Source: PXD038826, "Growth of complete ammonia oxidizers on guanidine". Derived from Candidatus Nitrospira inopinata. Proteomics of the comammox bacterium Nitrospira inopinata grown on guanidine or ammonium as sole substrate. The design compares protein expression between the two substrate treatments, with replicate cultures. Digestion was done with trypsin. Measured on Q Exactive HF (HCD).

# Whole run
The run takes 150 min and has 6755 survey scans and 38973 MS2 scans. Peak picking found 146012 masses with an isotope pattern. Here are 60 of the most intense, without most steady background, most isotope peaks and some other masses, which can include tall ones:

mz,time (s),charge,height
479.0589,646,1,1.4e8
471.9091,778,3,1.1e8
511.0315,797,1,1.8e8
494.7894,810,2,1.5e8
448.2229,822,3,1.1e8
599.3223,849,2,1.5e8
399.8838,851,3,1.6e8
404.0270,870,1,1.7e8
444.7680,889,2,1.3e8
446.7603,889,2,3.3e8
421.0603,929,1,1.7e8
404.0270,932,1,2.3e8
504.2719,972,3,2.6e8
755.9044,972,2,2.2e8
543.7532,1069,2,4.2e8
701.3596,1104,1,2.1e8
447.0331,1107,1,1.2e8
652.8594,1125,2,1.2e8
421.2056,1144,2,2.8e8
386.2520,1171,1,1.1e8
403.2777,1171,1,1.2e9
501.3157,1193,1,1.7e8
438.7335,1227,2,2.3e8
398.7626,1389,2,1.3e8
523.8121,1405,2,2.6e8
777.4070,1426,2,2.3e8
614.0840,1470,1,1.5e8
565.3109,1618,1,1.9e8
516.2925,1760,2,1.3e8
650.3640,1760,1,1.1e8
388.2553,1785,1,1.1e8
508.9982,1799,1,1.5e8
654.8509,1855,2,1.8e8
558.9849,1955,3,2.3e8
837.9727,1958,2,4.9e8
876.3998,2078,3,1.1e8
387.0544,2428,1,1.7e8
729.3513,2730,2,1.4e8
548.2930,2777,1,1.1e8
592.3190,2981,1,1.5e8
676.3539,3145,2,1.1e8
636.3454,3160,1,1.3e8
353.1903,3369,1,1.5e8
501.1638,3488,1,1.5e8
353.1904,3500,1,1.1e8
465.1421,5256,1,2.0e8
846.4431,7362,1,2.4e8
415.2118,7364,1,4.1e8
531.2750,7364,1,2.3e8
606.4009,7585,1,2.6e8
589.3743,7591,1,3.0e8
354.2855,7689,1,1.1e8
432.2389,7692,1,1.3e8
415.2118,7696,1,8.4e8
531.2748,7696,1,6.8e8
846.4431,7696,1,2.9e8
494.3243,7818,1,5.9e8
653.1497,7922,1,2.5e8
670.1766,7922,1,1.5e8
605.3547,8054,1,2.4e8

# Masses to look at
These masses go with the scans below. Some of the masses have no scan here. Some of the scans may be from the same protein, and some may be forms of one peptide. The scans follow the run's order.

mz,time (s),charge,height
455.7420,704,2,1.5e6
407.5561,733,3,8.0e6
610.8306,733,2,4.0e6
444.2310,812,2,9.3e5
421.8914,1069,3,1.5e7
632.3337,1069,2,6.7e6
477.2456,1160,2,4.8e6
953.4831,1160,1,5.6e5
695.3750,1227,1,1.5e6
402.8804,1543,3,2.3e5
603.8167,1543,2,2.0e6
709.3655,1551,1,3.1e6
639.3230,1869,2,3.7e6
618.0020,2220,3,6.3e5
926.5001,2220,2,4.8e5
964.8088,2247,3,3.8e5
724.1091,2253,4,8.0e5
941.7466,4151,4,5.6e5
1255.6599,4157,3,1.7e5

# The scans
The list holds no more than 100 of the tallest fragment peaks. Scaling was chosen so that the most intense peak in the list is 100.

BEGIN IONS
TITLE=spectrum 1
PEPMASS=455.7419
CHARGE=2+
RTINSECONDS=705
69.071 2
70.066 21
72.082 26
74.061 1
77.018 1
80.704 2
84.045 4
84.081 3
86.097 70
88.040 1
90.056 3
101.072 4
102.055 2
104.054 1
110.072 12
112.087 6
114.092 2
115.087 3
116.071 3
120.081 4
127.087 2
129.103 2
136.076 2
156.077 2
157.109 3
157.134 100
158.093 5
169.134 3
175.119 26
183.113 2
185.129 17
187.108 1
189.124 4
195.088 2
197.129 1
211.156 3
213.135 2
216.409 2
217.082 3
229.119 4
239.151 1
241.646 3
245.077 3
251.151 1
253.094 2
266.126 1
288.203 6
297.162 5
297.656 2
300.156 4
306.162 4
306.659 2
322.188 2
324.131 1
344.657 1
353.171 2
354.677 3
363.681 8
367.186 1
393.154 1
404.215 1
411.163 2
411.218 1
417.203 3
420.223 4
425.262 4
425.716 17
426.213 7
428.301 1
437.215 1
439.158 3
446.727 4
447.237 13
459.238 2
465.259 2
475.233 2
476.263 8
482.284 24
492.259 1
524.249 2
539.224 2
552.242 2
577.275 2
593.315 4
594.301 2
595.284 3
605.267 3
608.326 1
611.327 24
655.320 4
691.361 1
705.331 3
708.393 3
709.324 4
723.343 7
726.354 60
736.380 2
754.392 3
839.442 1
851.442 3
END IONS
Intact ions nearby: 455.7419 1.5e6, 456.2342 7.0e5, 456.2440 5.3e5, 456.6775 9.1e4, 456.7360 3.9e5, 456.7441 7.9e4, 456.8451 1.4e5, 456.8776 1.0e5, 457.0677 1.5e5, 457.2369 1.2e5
Peaks accounted for:
- 175.119: y1 +R
- 288.203: y2 +L
- 425.262: y3 +H
- 482.284: y4 +G
- 241.646: y4++
- 611.327: y5 +E
- 726.354: y6 +D
- 363.681: y6++
- 839.442: y7 +I
- 420.223: y7++
- 185.129: b2 +AI
- 300.156: b3 +D
- 157.109: y1-H2O
- 158.093: y1-NH3
- 465.259: y4-NH3
- 593.315: y5-H2O
- 594.301: y5-NH3
- 297.162: y5-H2O++
- 297.656: y5-NH3++
- 709.324: y6-NH3
- 354.677: y6-H2O++
- 411.218: y7-H2O++
- 605.267: b6-H2O
- 157.134: a2
- 195.088: GH internal
- 217.082: DE-CO internal
- 229.119: ID internal
- 245.077: DE internal
- 251.151: HL internal
- 324.131: EGH internal
- 437.215: EGHL internal
- 439.158: DEGH internal
- 84.045: immonium E-H2O
- 86.097: immonium L/I
- 88.040: immonium D
- 102.055: immonium E
- 110.072: immonium H
- 112.087: immonium R-NH3
Top hit: AIDEGHLR, probability 99%

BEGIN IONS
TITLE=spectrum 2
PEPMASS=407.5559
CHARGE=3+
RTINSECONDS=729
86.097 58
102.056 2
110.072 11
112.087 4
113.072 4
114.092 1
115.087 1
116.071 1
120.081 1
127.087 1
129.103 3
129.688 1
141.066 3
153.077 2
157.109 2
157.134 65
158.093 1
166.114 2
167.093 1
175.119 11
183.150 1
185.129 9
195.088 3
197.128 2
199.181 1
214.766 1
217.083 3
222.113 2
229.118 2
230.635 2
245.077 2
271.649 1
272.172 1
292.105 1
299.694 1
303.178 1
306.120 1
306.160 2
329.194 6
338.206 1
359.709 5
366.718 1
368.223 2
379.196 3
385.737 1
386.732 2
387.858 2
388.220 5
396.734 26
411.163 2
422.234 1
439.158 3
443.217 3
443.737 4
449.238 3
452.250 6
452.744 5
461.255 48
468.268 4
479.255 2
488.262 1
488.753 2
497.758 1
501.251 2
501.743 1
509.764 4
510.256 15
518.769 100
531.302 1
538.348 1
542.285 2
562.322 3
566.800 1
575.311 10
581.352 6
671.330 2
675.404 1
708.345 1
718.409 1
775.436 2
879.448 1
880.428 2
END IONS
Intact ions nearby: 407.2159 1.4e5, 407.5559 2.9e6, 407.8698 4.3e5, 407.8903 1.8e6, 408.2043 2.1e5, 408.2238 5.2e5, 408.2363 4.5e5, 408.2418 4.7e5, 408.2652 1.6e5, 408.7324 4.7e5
Compared with scan 1, the neutral mass is about 310.18 Da heavier. Shared peaks include that scan's b2 and y1. Moved by the same mass, divided by the ion's charge: scan 1's y4++ to 396.734 (y7++ here), y6++ to 518.769 (y9++ here), y7++ to 575.311 (y10++ here).
Peaks accounted for:
- 175.119: y1 +R
- 272.172: y2 +P
- 329.194: y3 +G
- 299.694: y5++ +LR
- 368.223: y6++ +H
- 396.734: y7++ +G
- 461.255: y8++ +E
- 518.769: y9++ +D
- 575.311: y10++ +I
- 185.129: b2 +AI
- 157.109: y1-H2O
- 158.093: y1-NH3
- 468.268: y4-NH3
- 581.352: y5-NH3
- 718.409: y6-NH3
- 359.709: y6-NH3++
- 775.436: y7-NH3
- 388.220: y7-NH3++
- 452.250: y8-H2O++
- 452.744: y8-NH3++
- 509.764: y9-H2O++
- 510.256: y9-NH3++
- 566.800: y10-NH3++
- 157.134: a2
- 167.093: GH-CO internal
- 195.088: GH internal
- 217.083: DE-CO internal
- 229.118: ID internal
- 245.077: DE internal
- 439.158: DEGH internal
- 86.097: immonium L/I
- 102.056: immonium E
- 110.072: immonium H
- 112.087: immonium R-NH3
Top hit: AIDEGHLRGPR, probability 99%

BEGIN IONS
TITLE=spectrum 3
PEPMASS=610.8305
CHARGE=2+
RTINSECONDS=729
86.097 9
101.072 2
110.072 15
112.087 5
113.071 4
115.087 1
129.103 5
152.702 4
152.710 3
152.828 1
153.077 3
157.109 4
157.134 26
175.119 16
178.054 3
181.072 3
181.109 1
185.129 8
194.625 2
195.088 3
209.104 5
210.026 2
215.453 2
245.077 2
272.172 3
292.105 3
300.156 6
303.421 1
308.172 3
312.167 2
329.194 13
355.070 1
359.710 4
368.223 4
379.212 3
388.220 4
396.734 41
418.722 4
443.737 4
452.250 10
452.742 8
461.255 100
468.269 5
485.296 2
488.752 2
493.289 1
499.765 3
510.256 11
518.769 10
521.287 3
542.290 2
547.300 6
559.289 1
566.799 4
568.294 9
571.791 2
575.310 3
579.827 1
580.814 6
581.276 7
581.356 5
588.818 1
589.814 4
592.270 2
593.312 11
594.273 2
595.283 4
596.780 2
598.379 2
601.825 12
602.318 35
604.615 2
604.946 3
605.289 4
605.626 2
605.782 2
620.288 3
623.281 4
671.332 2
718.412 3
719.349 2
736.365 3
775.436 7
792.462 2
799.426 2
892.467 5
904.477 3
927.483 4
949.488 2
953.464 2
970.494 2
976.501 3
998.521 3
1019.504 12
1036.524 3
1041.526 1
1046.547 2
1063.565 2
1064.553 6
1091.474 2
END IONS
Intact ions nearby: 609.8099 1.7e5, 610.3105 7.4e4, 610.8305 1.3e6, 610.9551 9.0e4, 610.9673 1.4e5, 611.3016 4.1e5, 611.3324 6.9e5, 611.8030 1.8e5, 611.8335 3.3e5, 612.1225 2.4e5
Same neutral mass as scan 2, at another charge and at about the same time. Shared peaks include that scan's y1, y2, y3, y6++, y7++, y8++, y9++ and y10++.
Peaks accounted for:
- 175.119: y1 +R
- 272.172: y2 +P
- 329.194: y3 +G
- 485.296: y4 +R
- 598.379: y5 +L
- 368.223: y6++ +H
- 792.462: y7 +G
- 396.734: y7++
- 461.255: y8++ +E
- 1036.524: y9 +D
- 518.769: y9++
- 575.310: y10++ +I
- 185.129: b2 +AI
- 300.156: b3 +D
- 623.281: b6 +EGH
- 736.365: b7 +L
- 892.467: b8 +R
- 949.488: b9 +G
- 1046.547: b10 +P
- 157.109: y1-H2O
- 312.167: y3-NH3
- 468.269: y4-NH3
- 581.356: y5-NH3
- 718.412: y6-NH3
- 359.710: y6-NH3++
- 775.436: y7-NH3
- 388.220: y7-NH3++
- 904.477: y8-NH3
- 452.250: y8-H2O++
- 452.742: y8-NH3++
- 1019.504: y9-NH3
- 510.256: y9-NH3++
- 566.799: y10-NH3++
- 157.134: a2
- 595.283: a6
- 601.825: parent-H2O++
- 602.318: parent-NH3++
- 195.088: GH internal
- 245.077: DE internal
- 308.172: GHL internal
- 86.097: immonium L/I
- 110.072: immonium H
- 112.087: immonium R-NH3
Top hit: AIDEGHLRGPR, probability 99%

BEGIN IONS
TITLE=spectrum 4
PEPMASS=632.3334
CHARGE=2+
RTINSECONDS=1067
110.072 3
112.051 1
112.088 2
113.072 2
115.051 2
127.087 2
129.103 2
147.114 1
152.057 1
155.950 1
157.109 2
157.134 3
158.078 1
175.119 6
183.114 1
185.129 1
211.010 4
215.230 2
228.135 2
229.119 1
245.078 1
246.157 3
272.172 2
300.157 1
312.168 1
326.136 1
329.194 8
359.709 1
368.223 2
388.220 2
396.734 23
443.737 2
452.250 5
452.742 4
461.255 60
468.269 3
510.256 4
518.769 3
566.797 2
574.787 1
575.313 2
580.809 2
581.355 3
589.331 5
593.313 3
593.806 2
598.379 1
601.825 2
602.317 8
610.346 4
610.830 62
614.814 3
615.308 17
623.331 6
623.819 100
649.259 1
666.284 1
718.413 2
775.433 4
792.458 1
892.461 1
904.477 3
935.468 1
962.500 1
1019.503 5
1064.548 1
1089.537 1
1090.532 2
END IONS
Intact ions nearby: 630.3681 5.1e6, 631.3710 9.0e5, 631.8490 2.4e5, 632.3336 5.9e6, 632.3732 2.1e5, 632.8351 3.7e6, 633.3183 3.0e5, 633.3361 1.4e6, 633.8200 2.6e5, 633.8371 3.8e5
Compared with scan 3, the neutral mass is about 43.01 Da heavier. The peaks in common include that scan's y3, y5, y6++, y7, y7++, y8++, y9++ and y10++. Moved by the same mass: that scan's b2 to 228.135, b6 to 666.284, b8 to 935.468, b10 to 1089.537.
Peaks accounted for:
- 175.119: y1 +R
- 272.172: y2 +P
- 329.194: y3 +G
- 598.379: y5 +LR
- 368.223: y6++ +H
- 792.458: y7 +G
- 396.734: y7++
- 461.255: y8++ +E
- 518.769: y9++ +D
- 575.313: y10++ +I
- 115.051: b1 +[+43.0058]-A
- 228.135: b2 +I
- 666.284: b6
- 935.468: b8 +LR
- 1089.537: b10 +GP
- 157.109: y1-H2O
- 312.168: y3-NH3
- 468.269: y4-NH3
- 581.355: y5-NH3
- 718.413: y6-NH3
- 359.709: y6-NH3++
- 775.433: y7-NH3
- 388.220: y7-NH3++
- 904.477: y8-NH3
- 452.250: y8-H2O++
- 452.742: y8-NH3++
- 1019.503: y9-NH3
- 510.256: y9-NH3++
- 566.797: y10-NH3++
- 623.331: parent-H2O++
- 623.819: parent-NH3++
- 229.119: ID internal
- 245.078: DE internal
- 110.072: immonium H
- 112.088: immonium R-NH3
- 1090.532: b10 iso1
Top hit: [+43.0058]-AIDEGHLRGPR, probability 85%

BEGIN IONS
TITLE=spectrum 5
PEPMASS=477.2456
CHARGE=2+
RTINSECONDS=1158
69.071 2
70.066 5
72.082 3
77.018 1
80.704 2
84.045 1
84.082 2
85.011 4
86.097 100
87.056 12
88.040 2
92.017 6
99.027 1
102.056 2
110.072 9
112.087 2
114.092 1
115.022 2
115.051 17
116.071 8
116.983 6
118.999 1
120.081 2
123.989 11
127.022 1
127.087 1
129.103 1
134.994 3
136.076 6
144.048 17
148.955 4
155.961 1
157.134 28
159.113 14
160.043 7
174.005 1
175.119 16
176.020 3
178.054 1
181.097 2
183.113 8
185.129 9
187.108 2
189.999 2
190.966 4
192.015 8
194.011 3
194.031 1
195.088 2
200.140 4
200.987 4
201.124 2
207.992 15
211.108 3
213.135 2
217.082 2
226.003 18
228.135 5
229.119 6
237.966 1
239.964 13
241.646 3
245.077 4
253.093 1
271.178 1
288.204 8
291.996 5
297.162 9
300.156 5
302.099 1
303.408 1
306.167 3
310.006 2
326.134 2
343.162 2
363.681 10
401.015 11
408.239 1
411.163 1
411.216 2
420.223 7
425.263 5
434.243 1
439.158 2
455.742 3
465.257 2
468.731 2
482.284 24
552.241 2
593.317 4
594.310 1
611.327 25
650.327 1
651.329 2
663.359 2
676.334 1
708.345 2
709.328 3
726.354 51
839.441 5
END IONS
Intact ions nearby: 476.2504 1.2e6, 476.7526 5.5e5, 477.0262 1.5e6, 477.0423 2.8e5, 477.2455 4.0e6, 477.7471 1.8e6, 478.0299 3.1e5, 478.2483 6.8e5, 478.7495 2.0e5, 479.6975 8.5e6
Against scan 1, the neutral mass is about 43.01 Da heavier. Shared peaks include scan 1's y3, y4, y4++, y5, y6, y6++, y7 and y7++. Shifted by that mass: scan 1's b2 to 228.135, b3 to 343.162.
Peaks accounted for:
- 175.119: y1 +R
- 288.204: y2 +L
- 425.263: y3 +H
- 482.284: y4 +G
- 241.646: y4++
- 611.327: y5 +E
- 306.167: y5++
- 726.354: y6 +D
- 363.681: y6++
- 839.441: y7 +I
- 420.223: y7++
- 115.051: b1 +[+43.0058]-A
- 228.135: b2 +I
- 343.162: b3 +D
- 271.178: y2-NH3
- 408.239: y3-NH3
- 465.257: y4-NH3
- 593.317: y5-H2O
- 297.162: y5-H2O++
- 708.345: y6-H2O
- 709.328: y6-NH3
- 411.216: y7-H2O++
- 87.056: a1
- 200.140: a2
- 468.731: parent-NH3++
- 195.088: GH internal
- 201.124: ID-CO internal
- 217.082: DE-CO internal
- 229.119: ID internal
- 245.077: DE internal
- 302.099: DEG internal
- 439.158: DEGH internal
- 84.045: immonium E-H2O
- 86.097: immonium L/I
- 88.040: immonium D
- 102.056: immonium E
- 110.072: immonium H
- 112.087: immonium R-NH3
Top hit: [+43.0058]-AIDEGHLR, probability 85%

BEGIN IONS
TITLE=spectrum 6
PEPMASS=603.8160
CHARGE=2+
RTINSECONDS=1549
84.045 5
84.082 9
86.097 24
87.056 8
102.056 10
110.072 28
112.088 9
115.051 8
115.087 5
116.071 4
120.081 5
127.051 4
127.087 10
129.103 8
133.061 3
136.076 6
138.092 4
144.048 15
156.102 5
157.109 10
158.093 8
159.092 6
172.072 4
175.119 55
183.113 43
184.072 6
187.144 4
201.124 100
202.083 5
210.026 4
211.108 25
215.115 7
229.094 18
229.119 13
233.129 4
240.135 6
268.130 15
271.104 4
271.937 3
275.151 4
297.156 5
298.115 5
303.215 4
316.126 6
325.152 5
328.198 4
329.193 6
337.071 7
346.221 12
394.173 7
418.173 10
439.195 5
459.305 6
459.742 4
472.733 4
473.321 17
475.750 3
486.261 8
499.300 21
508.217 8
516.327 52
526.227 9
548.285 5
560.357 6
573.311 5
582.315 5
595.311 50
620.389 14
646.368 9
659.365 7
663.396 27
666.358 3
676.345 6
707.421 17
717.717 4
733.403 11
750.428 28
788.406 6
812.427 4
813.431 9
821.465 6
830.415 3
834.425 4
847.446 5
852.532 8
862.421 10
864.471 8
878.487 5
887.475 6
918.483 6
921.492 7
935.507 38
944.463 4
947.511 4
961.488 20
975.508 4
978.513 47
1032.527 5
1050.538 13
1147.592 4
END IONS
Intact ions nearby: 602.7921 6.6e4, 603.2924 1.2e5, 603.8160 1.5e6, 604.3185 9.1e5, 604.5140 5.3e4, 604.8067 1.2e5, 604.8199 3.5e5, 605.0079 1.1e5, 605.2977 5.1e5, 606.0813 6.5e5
Peaks accounted for:
- 175.119: y1 +R
- 346.221: y2 +K[+43.0058]
- 459.305: y3 +L
- 516.327: y4 +G
- 663.396: y5 +F
- 750.428: y6 +S
- 864.471: y7 +N
- 921.492: y8 +G
- 978.513: y9 +G
- 229.119: b2 +EV
- 157.109: y1-H2O
- 158.093: y1-NH3
- 329.193: y2-NH3
- 499.300: y4-NH3
- 646.368: y5-NH3
- 733.403: y6-NH3
- 847.446: y7-NH3
- 961.488: y9-NH3
- 211.108: b2-H2O
- 268.130: b3-H2O
- 325.152: b4-H2O
- 439.195: b5-H2O
- 526.227: b6-H2O
- 102.056: a1
- 201.124: a2
- 115.051: GG internal
- 172.072: GN internal
- 184.072: NS-H2O internal
- 202.083: NS internal
- 229.094: GGN internal
- 316.126: GGNS internal
- 84.045: immonium E-H2O
- 86.097: immonium L/I
- 87.056: immonium N
- 112.088: immonium R-NH3
- 120.081: immonium F
Top hit: EVGGNSFGLK[+43.0058]R, probability 90%

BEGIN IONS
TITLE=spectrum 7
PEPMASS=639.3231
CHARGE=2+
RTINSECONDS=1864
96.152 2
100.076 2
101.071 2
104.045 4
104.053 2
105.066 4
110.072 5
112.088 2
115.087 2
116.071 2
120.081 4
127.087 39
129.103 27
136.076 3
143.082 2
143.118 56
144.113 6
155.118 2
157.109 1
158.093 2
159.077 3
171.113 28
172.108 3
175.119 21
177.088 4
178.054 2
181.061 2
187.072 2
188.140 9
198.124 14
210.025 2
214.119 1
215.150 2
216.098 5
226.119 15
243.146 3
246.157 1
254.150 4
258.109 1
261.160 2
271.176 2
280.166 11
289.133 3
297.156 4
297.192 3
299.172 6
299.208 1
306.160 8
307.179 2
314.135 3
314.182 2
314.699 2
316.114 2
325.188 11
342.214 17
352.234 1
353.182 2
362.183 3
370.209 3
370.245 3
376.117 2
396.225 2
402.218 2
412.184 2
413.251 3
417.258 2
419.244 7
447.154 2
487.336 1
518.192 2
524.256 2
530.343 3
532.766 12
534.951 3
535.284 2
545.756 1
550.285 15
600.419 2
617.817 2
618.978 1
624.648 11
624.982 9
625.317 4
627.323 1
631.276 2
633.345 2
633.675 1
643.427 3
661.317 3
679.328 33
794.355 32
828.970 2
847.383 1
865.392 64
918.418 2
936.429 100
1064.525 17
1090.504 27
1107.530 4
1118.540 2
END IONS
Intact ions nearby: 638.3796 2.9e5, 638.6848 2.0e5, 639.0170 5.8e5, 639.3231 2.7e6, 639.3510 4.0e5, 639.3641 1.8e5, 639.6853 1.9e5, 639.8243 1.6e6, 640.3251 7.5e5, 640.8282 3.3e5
Peaks accounted for:
- 175.119: y1 +R
- 306.160: y2 +M
- 419.244: y3 +L
- 550.285: y4 +M
- 679.328: y5 +E
- 794.355: y6 +D
- 865.392: y7 +A
- 936.429: y8 +A
- 1107.530: y9 +K[+43.0058]
- 171.113: b2 +AV
- 342.214: b3 +K[+43.0058]
- 413.251: b4 +A
- 157.109: y1-H2O
- 158.093: y1-NH3
- 289.133: y2-NH3
- 402.218: y3-NH3
- 661.317: y5-H2O
- 847.383: y7-H2O
- 918.418: y8-H2O
- 1090.504: y9-NH3
- 545.756: y9-NH3++
- 325.188: b3-NH3
- 396.225: b4-NH3
- 143.118: a2
- 115.087: AA-CO internal
- 143.082: AA internal
- 159.077: AD-CO internal
- 187.072: AD internal
- 215.150: K[+43.0058]A-CO internal
- 243.146: K[+43.0058]A internal
- 258.109: AAD internal
- 271.176: VK[+43.0058] internal
- 314.182: K[+43.0058]AA internal
- 316.114: ADE internal
- 376.117: DEM internal
- 447.154: ADEM internal
- 104.053: immonium M
- 112.088: immonium R-NH3
Top hit: AVK[+43.0058]AADEMLMR, probability 45% / [+43.0058]-AVKAADEMLMR, probability 40%
Localization is not certain.

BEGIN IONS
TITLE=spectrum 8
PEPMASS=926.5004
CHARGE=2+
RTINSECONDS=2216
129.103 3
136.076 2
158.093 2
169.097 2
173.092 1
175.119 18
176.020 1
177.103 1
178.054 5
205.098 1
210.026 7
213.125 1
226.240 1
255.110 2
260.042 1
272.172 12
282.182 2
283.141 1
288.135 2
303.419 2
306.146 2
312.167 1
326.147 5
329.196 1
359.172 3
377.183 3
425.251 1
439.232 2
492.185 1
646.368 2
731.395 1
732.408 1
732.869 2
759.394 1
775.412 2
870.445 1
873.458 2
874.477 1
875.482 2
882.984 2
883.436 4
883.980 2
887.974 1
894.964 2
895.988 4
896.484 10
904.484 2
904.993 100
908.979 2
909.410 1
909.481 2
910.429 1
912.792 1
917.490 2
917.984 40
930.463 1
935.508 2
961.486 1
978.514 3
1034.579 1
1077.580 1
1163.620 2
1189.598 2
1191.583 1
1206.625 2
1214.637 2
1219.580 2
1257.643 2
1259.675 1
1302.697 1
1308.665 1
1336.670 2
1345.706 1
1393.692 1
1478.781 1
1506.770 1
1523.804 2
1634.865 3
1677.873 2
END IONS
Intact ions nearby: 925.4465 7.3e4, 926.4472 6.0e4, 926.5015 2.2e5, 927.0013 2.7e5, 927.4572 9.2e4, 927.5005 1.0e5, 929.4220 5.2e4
Compared with scan 6, this peptide measures about 645.37 Da heavier. Recurring here: that scan's y1 and y9. Shifted by that mass: scan 6's b2 to 874.477 (b8 here).
Peaks accounted for:
- 175.119: y1 +R
- 978.514: y9
- 1077.580: y10 +V
- 1206.625: y11 +E
- 205.098: b2 +GF
- 306.146: b3 +T
- 377.183: b4 +A
- 646.368: b6 +IR
- 775.412: b7 +E
- 874.477: b8 +V
- 1189.598: b12
- 1336.670: b13 +F
- 1393.692: b14 +G
- 1506.770: b15 +L
- 1677.873: b16 +K[+43.0058]
- 158.093: y1-NH3
- 329.196: y2-NH3
- 961.486: y9-NH3
- 1345.706: y12-NH3
- 288.135: b3-H2O
- 359.172: b4-H2O
- 177.103: a2
- 1308.665: a13
- 1478.781: a15
- 917.490: parent-H2O++
- 917.984: parent-NH3++
Top hit: GFTAIREVGGNSFGLK[+43.0058]R, probability 90%

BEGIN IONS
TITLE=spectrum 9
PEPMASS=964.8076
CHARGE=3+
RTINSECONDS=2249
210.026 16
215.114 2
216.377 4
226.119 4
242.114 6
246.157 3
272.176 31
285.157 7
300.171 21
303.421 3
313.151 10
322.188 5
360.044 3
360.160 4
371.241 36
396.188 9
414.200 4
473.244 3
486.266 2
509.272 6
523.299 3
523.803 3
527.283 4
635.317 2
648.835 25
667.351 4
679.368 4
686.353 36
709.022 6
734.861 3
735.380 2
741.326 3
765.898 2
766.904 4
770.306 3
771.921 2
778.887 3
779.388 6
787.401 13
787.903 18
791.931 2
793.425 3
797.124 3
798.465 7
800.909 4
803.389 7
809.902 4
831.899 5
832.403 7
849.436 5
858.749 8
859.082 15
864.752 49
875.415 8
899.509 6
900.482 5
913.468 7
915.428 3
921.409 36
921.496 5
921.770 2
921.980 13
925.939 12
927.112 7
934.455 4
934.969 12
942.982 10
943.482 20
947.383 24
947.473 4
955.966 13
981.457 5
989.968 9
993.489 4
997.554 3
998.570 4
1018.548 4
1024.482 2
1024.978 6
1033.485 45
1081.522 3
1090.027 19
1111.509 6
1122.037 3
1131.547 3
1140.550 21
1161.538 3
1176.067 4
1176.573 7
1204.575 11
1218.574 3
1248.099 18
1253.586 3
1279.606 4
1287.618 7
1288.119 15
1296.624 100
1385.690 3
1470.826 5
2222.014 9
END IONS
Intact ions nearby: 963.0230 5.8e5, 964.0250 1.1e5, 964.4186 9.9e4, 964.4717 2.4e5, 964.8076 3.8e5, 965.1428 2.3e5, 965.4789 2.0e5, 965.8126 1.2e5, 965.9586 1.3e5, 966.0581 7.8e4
Peaks accounted for:
- 371.241: y3 +VPR
- 486.266: y4 +D
- 993.489: y8
- 648.835: y10++ +FR
- 734.861: y12++ +GD
- 803.389: y13++ +H
- 831.899: y14++ +G
- 875.415: y15++ +S
- 925.939: y16++ +T
- 989.968: y17++ +Q
- 1033.485: y18++ +S
- 1090.027: y19++ +I
- 1140.550: y20++ +T
- 1176.067: y21++ +A
- 1204.575: y22++ +G
- 1248.099: y23++ +S
- 832.403: y23+++
- 1296.624: y24++ +P
- 864.752: y24+++
- 300.171: b2 +IW
- 981.457: y17-NH3++
- 1024.482: y18-H2O++
- 1024.978: y18-NH3++
- 1081.522: y19-NH3++
- 1131.547: y20-H2O++
- 1287.618: y24-H2O++
- 1288.119: y24-NH3++
- 242.114: PSG internal
- 313.151: PSGA internal
- 414.200: PSGAT internal
- 527.283: PSGATI internal
- 1176.573: y21++ iso1
Top hit: IWPSGATISQTSGHGDFRSPWHDVPR selected as M+1, probability 99%

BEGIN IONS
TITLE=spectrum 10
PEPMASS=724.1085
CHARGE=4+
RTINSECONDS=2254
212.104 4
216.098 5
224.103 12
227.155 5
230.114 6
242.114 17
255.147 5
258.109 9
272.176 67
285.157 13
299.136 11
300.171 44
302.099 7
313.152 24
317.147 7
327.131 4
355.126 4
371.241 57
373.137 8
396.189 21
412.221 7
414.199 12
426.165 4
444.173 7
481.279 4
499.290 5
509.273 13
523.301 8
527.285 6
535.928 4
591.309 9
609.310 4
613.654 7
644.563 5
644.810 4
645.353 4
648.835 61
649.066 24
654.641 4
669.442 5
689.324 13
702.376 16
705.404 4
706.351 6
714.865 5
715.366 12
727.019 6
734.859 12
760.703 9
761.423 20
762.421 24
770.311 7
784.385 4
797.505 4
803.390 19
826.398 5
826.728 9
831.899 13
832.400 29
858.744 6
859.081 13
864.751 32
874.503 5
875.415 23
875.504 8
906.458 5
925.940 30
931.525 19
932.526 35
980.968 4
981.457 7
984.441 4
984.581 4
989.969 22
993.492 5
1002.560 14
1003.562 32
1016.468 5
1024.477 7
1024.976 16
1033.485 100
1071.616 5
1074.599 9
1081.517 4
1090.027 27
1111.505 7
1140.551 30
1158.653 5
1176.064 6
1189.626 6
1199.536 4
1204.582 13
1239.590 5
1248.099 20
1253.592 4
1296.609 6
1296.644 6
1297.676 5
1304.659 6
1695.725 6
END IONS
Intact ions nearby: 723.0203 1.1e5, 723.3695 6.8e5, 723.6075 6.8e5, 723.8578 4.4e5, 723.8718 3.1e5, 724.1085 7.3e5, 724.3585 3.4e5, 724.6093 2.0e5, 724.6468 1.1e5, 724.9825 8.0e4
Peaks accounted for:
- 272.176: y2 +PR
- 371.241: y3 +V
- 906.458: y7
- 993.492: y8 +S
- 648.835: y10++ +FR
- 706.351: y11++ +D
- 734.859: y12++ +G
- 803.390: y13++ +H
- 535.928: y13+++
- 831.899: y14++ +G
- 875.415: y15++ +S
- 925.940: y16++ +T
- 989.969: y17++ +Q
- 1033.485: y18++ +S
- 689.324: y18+++
- 1090.027: y19++ +I
- 727.019: y19+++
- 1140.551: y20++ +T
- 760.703: y20+++
- 1176.064: y21++ +A
- 784.385: y21+++
- 1204.582: y22++ +G
- 1248.099: y23++ +S
- 832.400: y23+++
- 864.751: y24+++ +P
- 300.171: b2 +IW
- 255.147: y2-NH3
- 980.968: y17-H2O++
- 981.457: y17-NH3++
- 1024.477: y18-H2O++
- 1024.976: y18-NH3++
- 1081.517: y19-NH3++
- 1239.590: y23-NH3++
- 212.104: QT-H2O internal
- 216.098: SQ internal
- 224.103: PSG-H2O internal
- 230.114: QT internal
- 242.114: PSG internal
- 299.136: SQT-H2O internal
- 313.152: PSGA internal
- 317.147: SQT internal
- 414.199: PSGAT internal
- 527.285: PSGATI internal
Top hit: IWPSGATISQTSGHGDFRSPWHDVPR selected as M+2, probability 99%

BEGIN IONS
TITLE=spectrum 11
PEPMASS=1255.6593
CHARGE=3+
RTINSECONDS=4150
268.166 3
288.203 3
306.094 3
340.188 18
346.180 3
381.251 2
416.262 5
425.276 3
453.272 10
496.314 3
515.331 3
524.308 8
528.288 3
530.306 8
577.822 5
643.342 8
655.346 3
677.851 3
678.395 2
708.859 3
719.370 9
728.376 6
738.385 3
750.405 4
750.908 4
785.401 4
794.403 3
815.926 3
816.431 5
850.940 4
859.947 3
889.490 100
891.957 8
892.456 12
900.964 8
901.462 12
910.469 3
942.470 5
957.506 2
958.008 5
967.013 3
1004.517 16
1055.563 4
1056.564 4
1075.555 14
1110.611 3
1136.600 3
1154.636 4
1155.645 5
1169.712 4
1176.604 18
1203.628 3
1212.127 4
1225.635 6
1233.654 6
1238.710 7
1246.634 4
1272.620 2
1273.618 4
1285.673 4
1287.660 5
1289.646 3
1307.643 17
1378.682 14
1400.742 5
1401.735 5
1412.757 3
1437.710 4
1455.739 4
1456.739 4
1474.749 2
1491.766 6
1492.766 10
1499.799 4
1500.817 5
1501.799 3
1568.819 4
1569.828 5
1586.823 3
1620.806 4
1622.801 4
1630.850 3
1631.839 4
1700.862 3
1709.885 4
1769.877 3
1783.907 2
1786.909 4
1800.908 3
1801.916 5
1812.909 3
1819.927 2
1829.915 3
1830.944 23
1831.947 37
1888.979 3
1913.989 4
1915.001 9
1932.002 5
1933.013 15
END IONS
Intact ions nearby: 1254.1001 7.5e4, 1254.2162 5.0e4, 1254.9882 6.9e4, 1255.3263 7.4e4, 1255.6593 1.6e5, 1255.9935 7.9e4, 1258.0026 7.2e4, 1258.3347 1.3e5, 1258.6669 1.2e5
Peaks accounted for:
- 288.203: y2 +LR
- 416.262: y3 +Q
- 515.331: y4 +V
- 678.395: y5 +Y
- 889.490: y7 +PN
- 1004.517: y8 +D
- 1075.555: y9 +A
- 1176.604: y10 +T
- 1307.643: y11 +M
- 1378.682: y12 +A
- 1491.766: y13 +L
- 1620.806: y14 +E
- 1830.944: y16 +PL
- 346.180: b3 +TLM
- 1287.660: b12
- 1400.742: b13 +I
- 1499.799: b14 +V
- 750.405: b14++
- 1630.850: b15 +M
- 815.926: b15++
- 1932.002: b18 +STI
- 1474.749: y13-NH3
- 1800.908: b17-H2O
- 900.964: b17-H2O++
- 1913.989: b18-H2O
- 957.506: b18-H2O++
- 268.166: PGL internal
- 340.188: PLE internal
- 381.251: PGLI internal
- 425.276: TIPL internal
- 453.272: IPLE internal
- 524.308: PLELA internal
- 655.346: PLELAM internal
- 750.908: b14++ iso1
- 816.431: b15++ iso1
- 901.462: b17-H2O++ iso1
- 958.008: b18-H2O++ iso1
- 1401.735: b13 iso1
- 1492.766: y13 iso1
- 1631.839: b15 iso1
- 1801.916: b17-H2O iso1
- 1831.947: y16 iso1
- 1915.001: b18-H2O iso1
- 1933.013: b18 iso1
Top hit: TLMPGLIDAHTHIVMSTIPLELAMTADPNYVQLR selected as M+3, probability 99%

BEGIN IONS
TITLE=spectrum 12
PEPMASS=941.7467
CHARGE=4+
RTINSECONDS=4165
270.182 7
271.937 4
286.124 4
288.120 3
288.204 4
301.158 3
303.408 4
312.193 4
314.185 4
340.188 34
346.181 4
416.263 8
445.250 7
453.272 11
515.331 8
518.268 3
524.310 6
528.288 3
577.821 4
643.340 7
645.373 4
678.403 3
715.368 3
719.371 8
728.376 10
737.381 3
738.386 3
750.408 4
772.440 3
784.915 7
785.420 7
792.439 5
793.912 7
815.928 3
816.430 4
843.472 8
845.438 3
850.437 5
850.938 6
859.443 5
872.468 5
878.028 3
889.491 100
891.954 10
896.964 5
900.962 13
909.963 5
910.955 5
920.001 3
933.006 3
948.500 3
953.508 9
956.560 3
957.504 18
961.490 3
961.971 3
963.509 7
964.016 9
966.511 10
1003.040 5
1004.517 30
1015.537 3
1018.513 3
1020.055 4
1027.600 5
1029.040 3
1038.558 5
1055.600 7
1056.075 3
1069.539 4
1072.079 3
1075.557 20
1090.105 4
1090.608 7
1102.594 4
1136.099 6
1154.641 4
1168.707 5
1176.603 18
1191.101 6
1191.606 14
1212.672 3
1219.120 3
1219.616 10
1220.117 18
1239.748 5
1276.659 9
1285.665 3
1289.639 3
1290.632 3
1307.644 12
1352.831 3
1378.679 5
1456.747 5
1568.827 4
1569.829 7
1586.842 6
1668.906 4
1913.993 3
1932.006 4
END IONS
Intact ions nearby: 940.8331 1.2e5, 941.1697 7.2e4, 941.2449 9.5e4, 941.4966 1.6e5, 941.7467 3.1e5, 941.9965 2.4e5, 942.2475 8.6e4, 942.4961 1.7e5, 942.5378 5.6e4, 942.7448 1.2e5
Peaks accounted for:
- 288.204: y2 +LR
- 416.263: y3 +Q
- 515.331: y4 +V
- 792.439: y6 +NY
- 889.491: y7 +P
- 445.250: y7++
- 1004.517: y8 +D
- 1075.557: y9 +A
- 1176.603: y10 +T
- 1307.644: y11 +M
- 1378.679: y12 +A
- 346.181: b3 +TLM
- 750.408: b14++
- 815.928: b15++ +M
- 859.443: b16++ +S
- 909.963: b17++ +T
- 1932.006: b18 +I
- 966.511: b18++
- 1136.099: b21++ +PLE
- 872.468: y7-NH3
- 1289.639: y11-H2O
- 737.381: y13-H2O++
- 963.509: y17-H2O++
- 850.437: b16-H2O++
- 900.962: b17-H2O++
- 1913.993: b18-H2O
- 957.504: b18-H2O++
- 286.124: MPG internal
- 288.120: TAD internal
- 312.193: TIP internal
- 340.188: PLE internal
- 453.272: IPLE internal
- 524.310: PLELA internal
- 816.430: b15++ iso1
- 850.938: b16-H2O++ iso1
- 964.016: y17-H2O++ iso1
- 1290.632: y11-H2O iso1
Top hit: TLMPGLIDAHTHIVMSTIPLELAMTADPNYVQLR selected as M+2, probability 99%

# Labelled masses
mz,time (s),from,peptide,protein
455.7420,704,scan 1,AIDEGHLR,Amidohydrolase (A0A0S4KUP1)
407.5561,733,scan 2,AIDEGHLRGPR,Amidohydrolase (A0A0S4KUP1)
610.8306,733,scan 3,AIDEGHLRGPR,Amidohydrolase (A0A0S4KUP1)
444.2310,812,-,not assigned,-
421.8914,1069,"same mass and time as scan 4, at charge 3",[+43.0058]-AIDEGHLRGPR,Amidohydrolase (A0A0S4KUP1)
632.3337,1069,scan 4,[+43.0058]-AIDEGHLRGPR,Amidohydrolase (A0A0S4KUP1)
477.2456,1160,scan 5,[+43.0058]-AIDEGHLR,Amidohydrolase (A0A0S4KUP1)
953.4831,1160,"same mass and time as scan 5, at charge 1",[+43.0058]-AIDEGHLR,Amidohydrolase (A0A0S4KUP1)
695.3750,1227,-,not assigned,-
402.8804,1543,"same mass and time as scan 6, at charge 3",EVGGNSFGLK[+43.0058]R,Amidohydrolase (A0A0S4KUP1)
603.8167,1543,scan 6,EVGGNSFGLK[+43.0058]R,Amidohydrolase (A0A0S4KUP1)
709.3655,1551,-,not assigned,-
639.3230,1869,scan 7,AVK[+43.0058]AADEMLMR (site uncertain),Amidohydrolase (A0A0S4KUP1)
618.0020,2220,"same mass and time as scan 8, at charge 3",GFTAIREVGGNSFGLK[+43.0058]R,Amidohydrolase (A0A0S4KUP1)
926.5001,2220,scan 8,GFTAIREVGGNSFGLK[+43.0058]R,Amidohydrolase (A0A0S4KUP1)
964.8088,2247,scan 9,IWPSGATISQTSGHGDFRSPWHDVPR selected as M+1,Amidohydrolase (A0A0S4KUP1)
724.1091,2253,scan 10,IWPSGATISQTSGHGDFRSPWHDVPR selected as M+2,Amidohydrolase (A0A0S4KUP1)
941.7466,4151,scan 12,TLMPGLIDAHTHIVMSTIPLELAMTADPNYVQLR selected as M+2,Amidohydrolase (A0A0S4KUP1)
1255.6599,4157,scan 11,TLMPGLIDAHTHIVMSTIPLELAMTADPNYVQLR selected as M+3,Amidohydrolase (A0A0S4KUP1)

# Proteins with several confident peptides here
- Scans 1, 2, 3, 4, 5, 6, 7, 8, 9, 10, 11 and 12: 7 peptides of Amidohydrolase (NITINOP_2052, A0A0S4KUP1, Candidatus Nitrospira). These scans cover residues 87-185 of its 453 residues.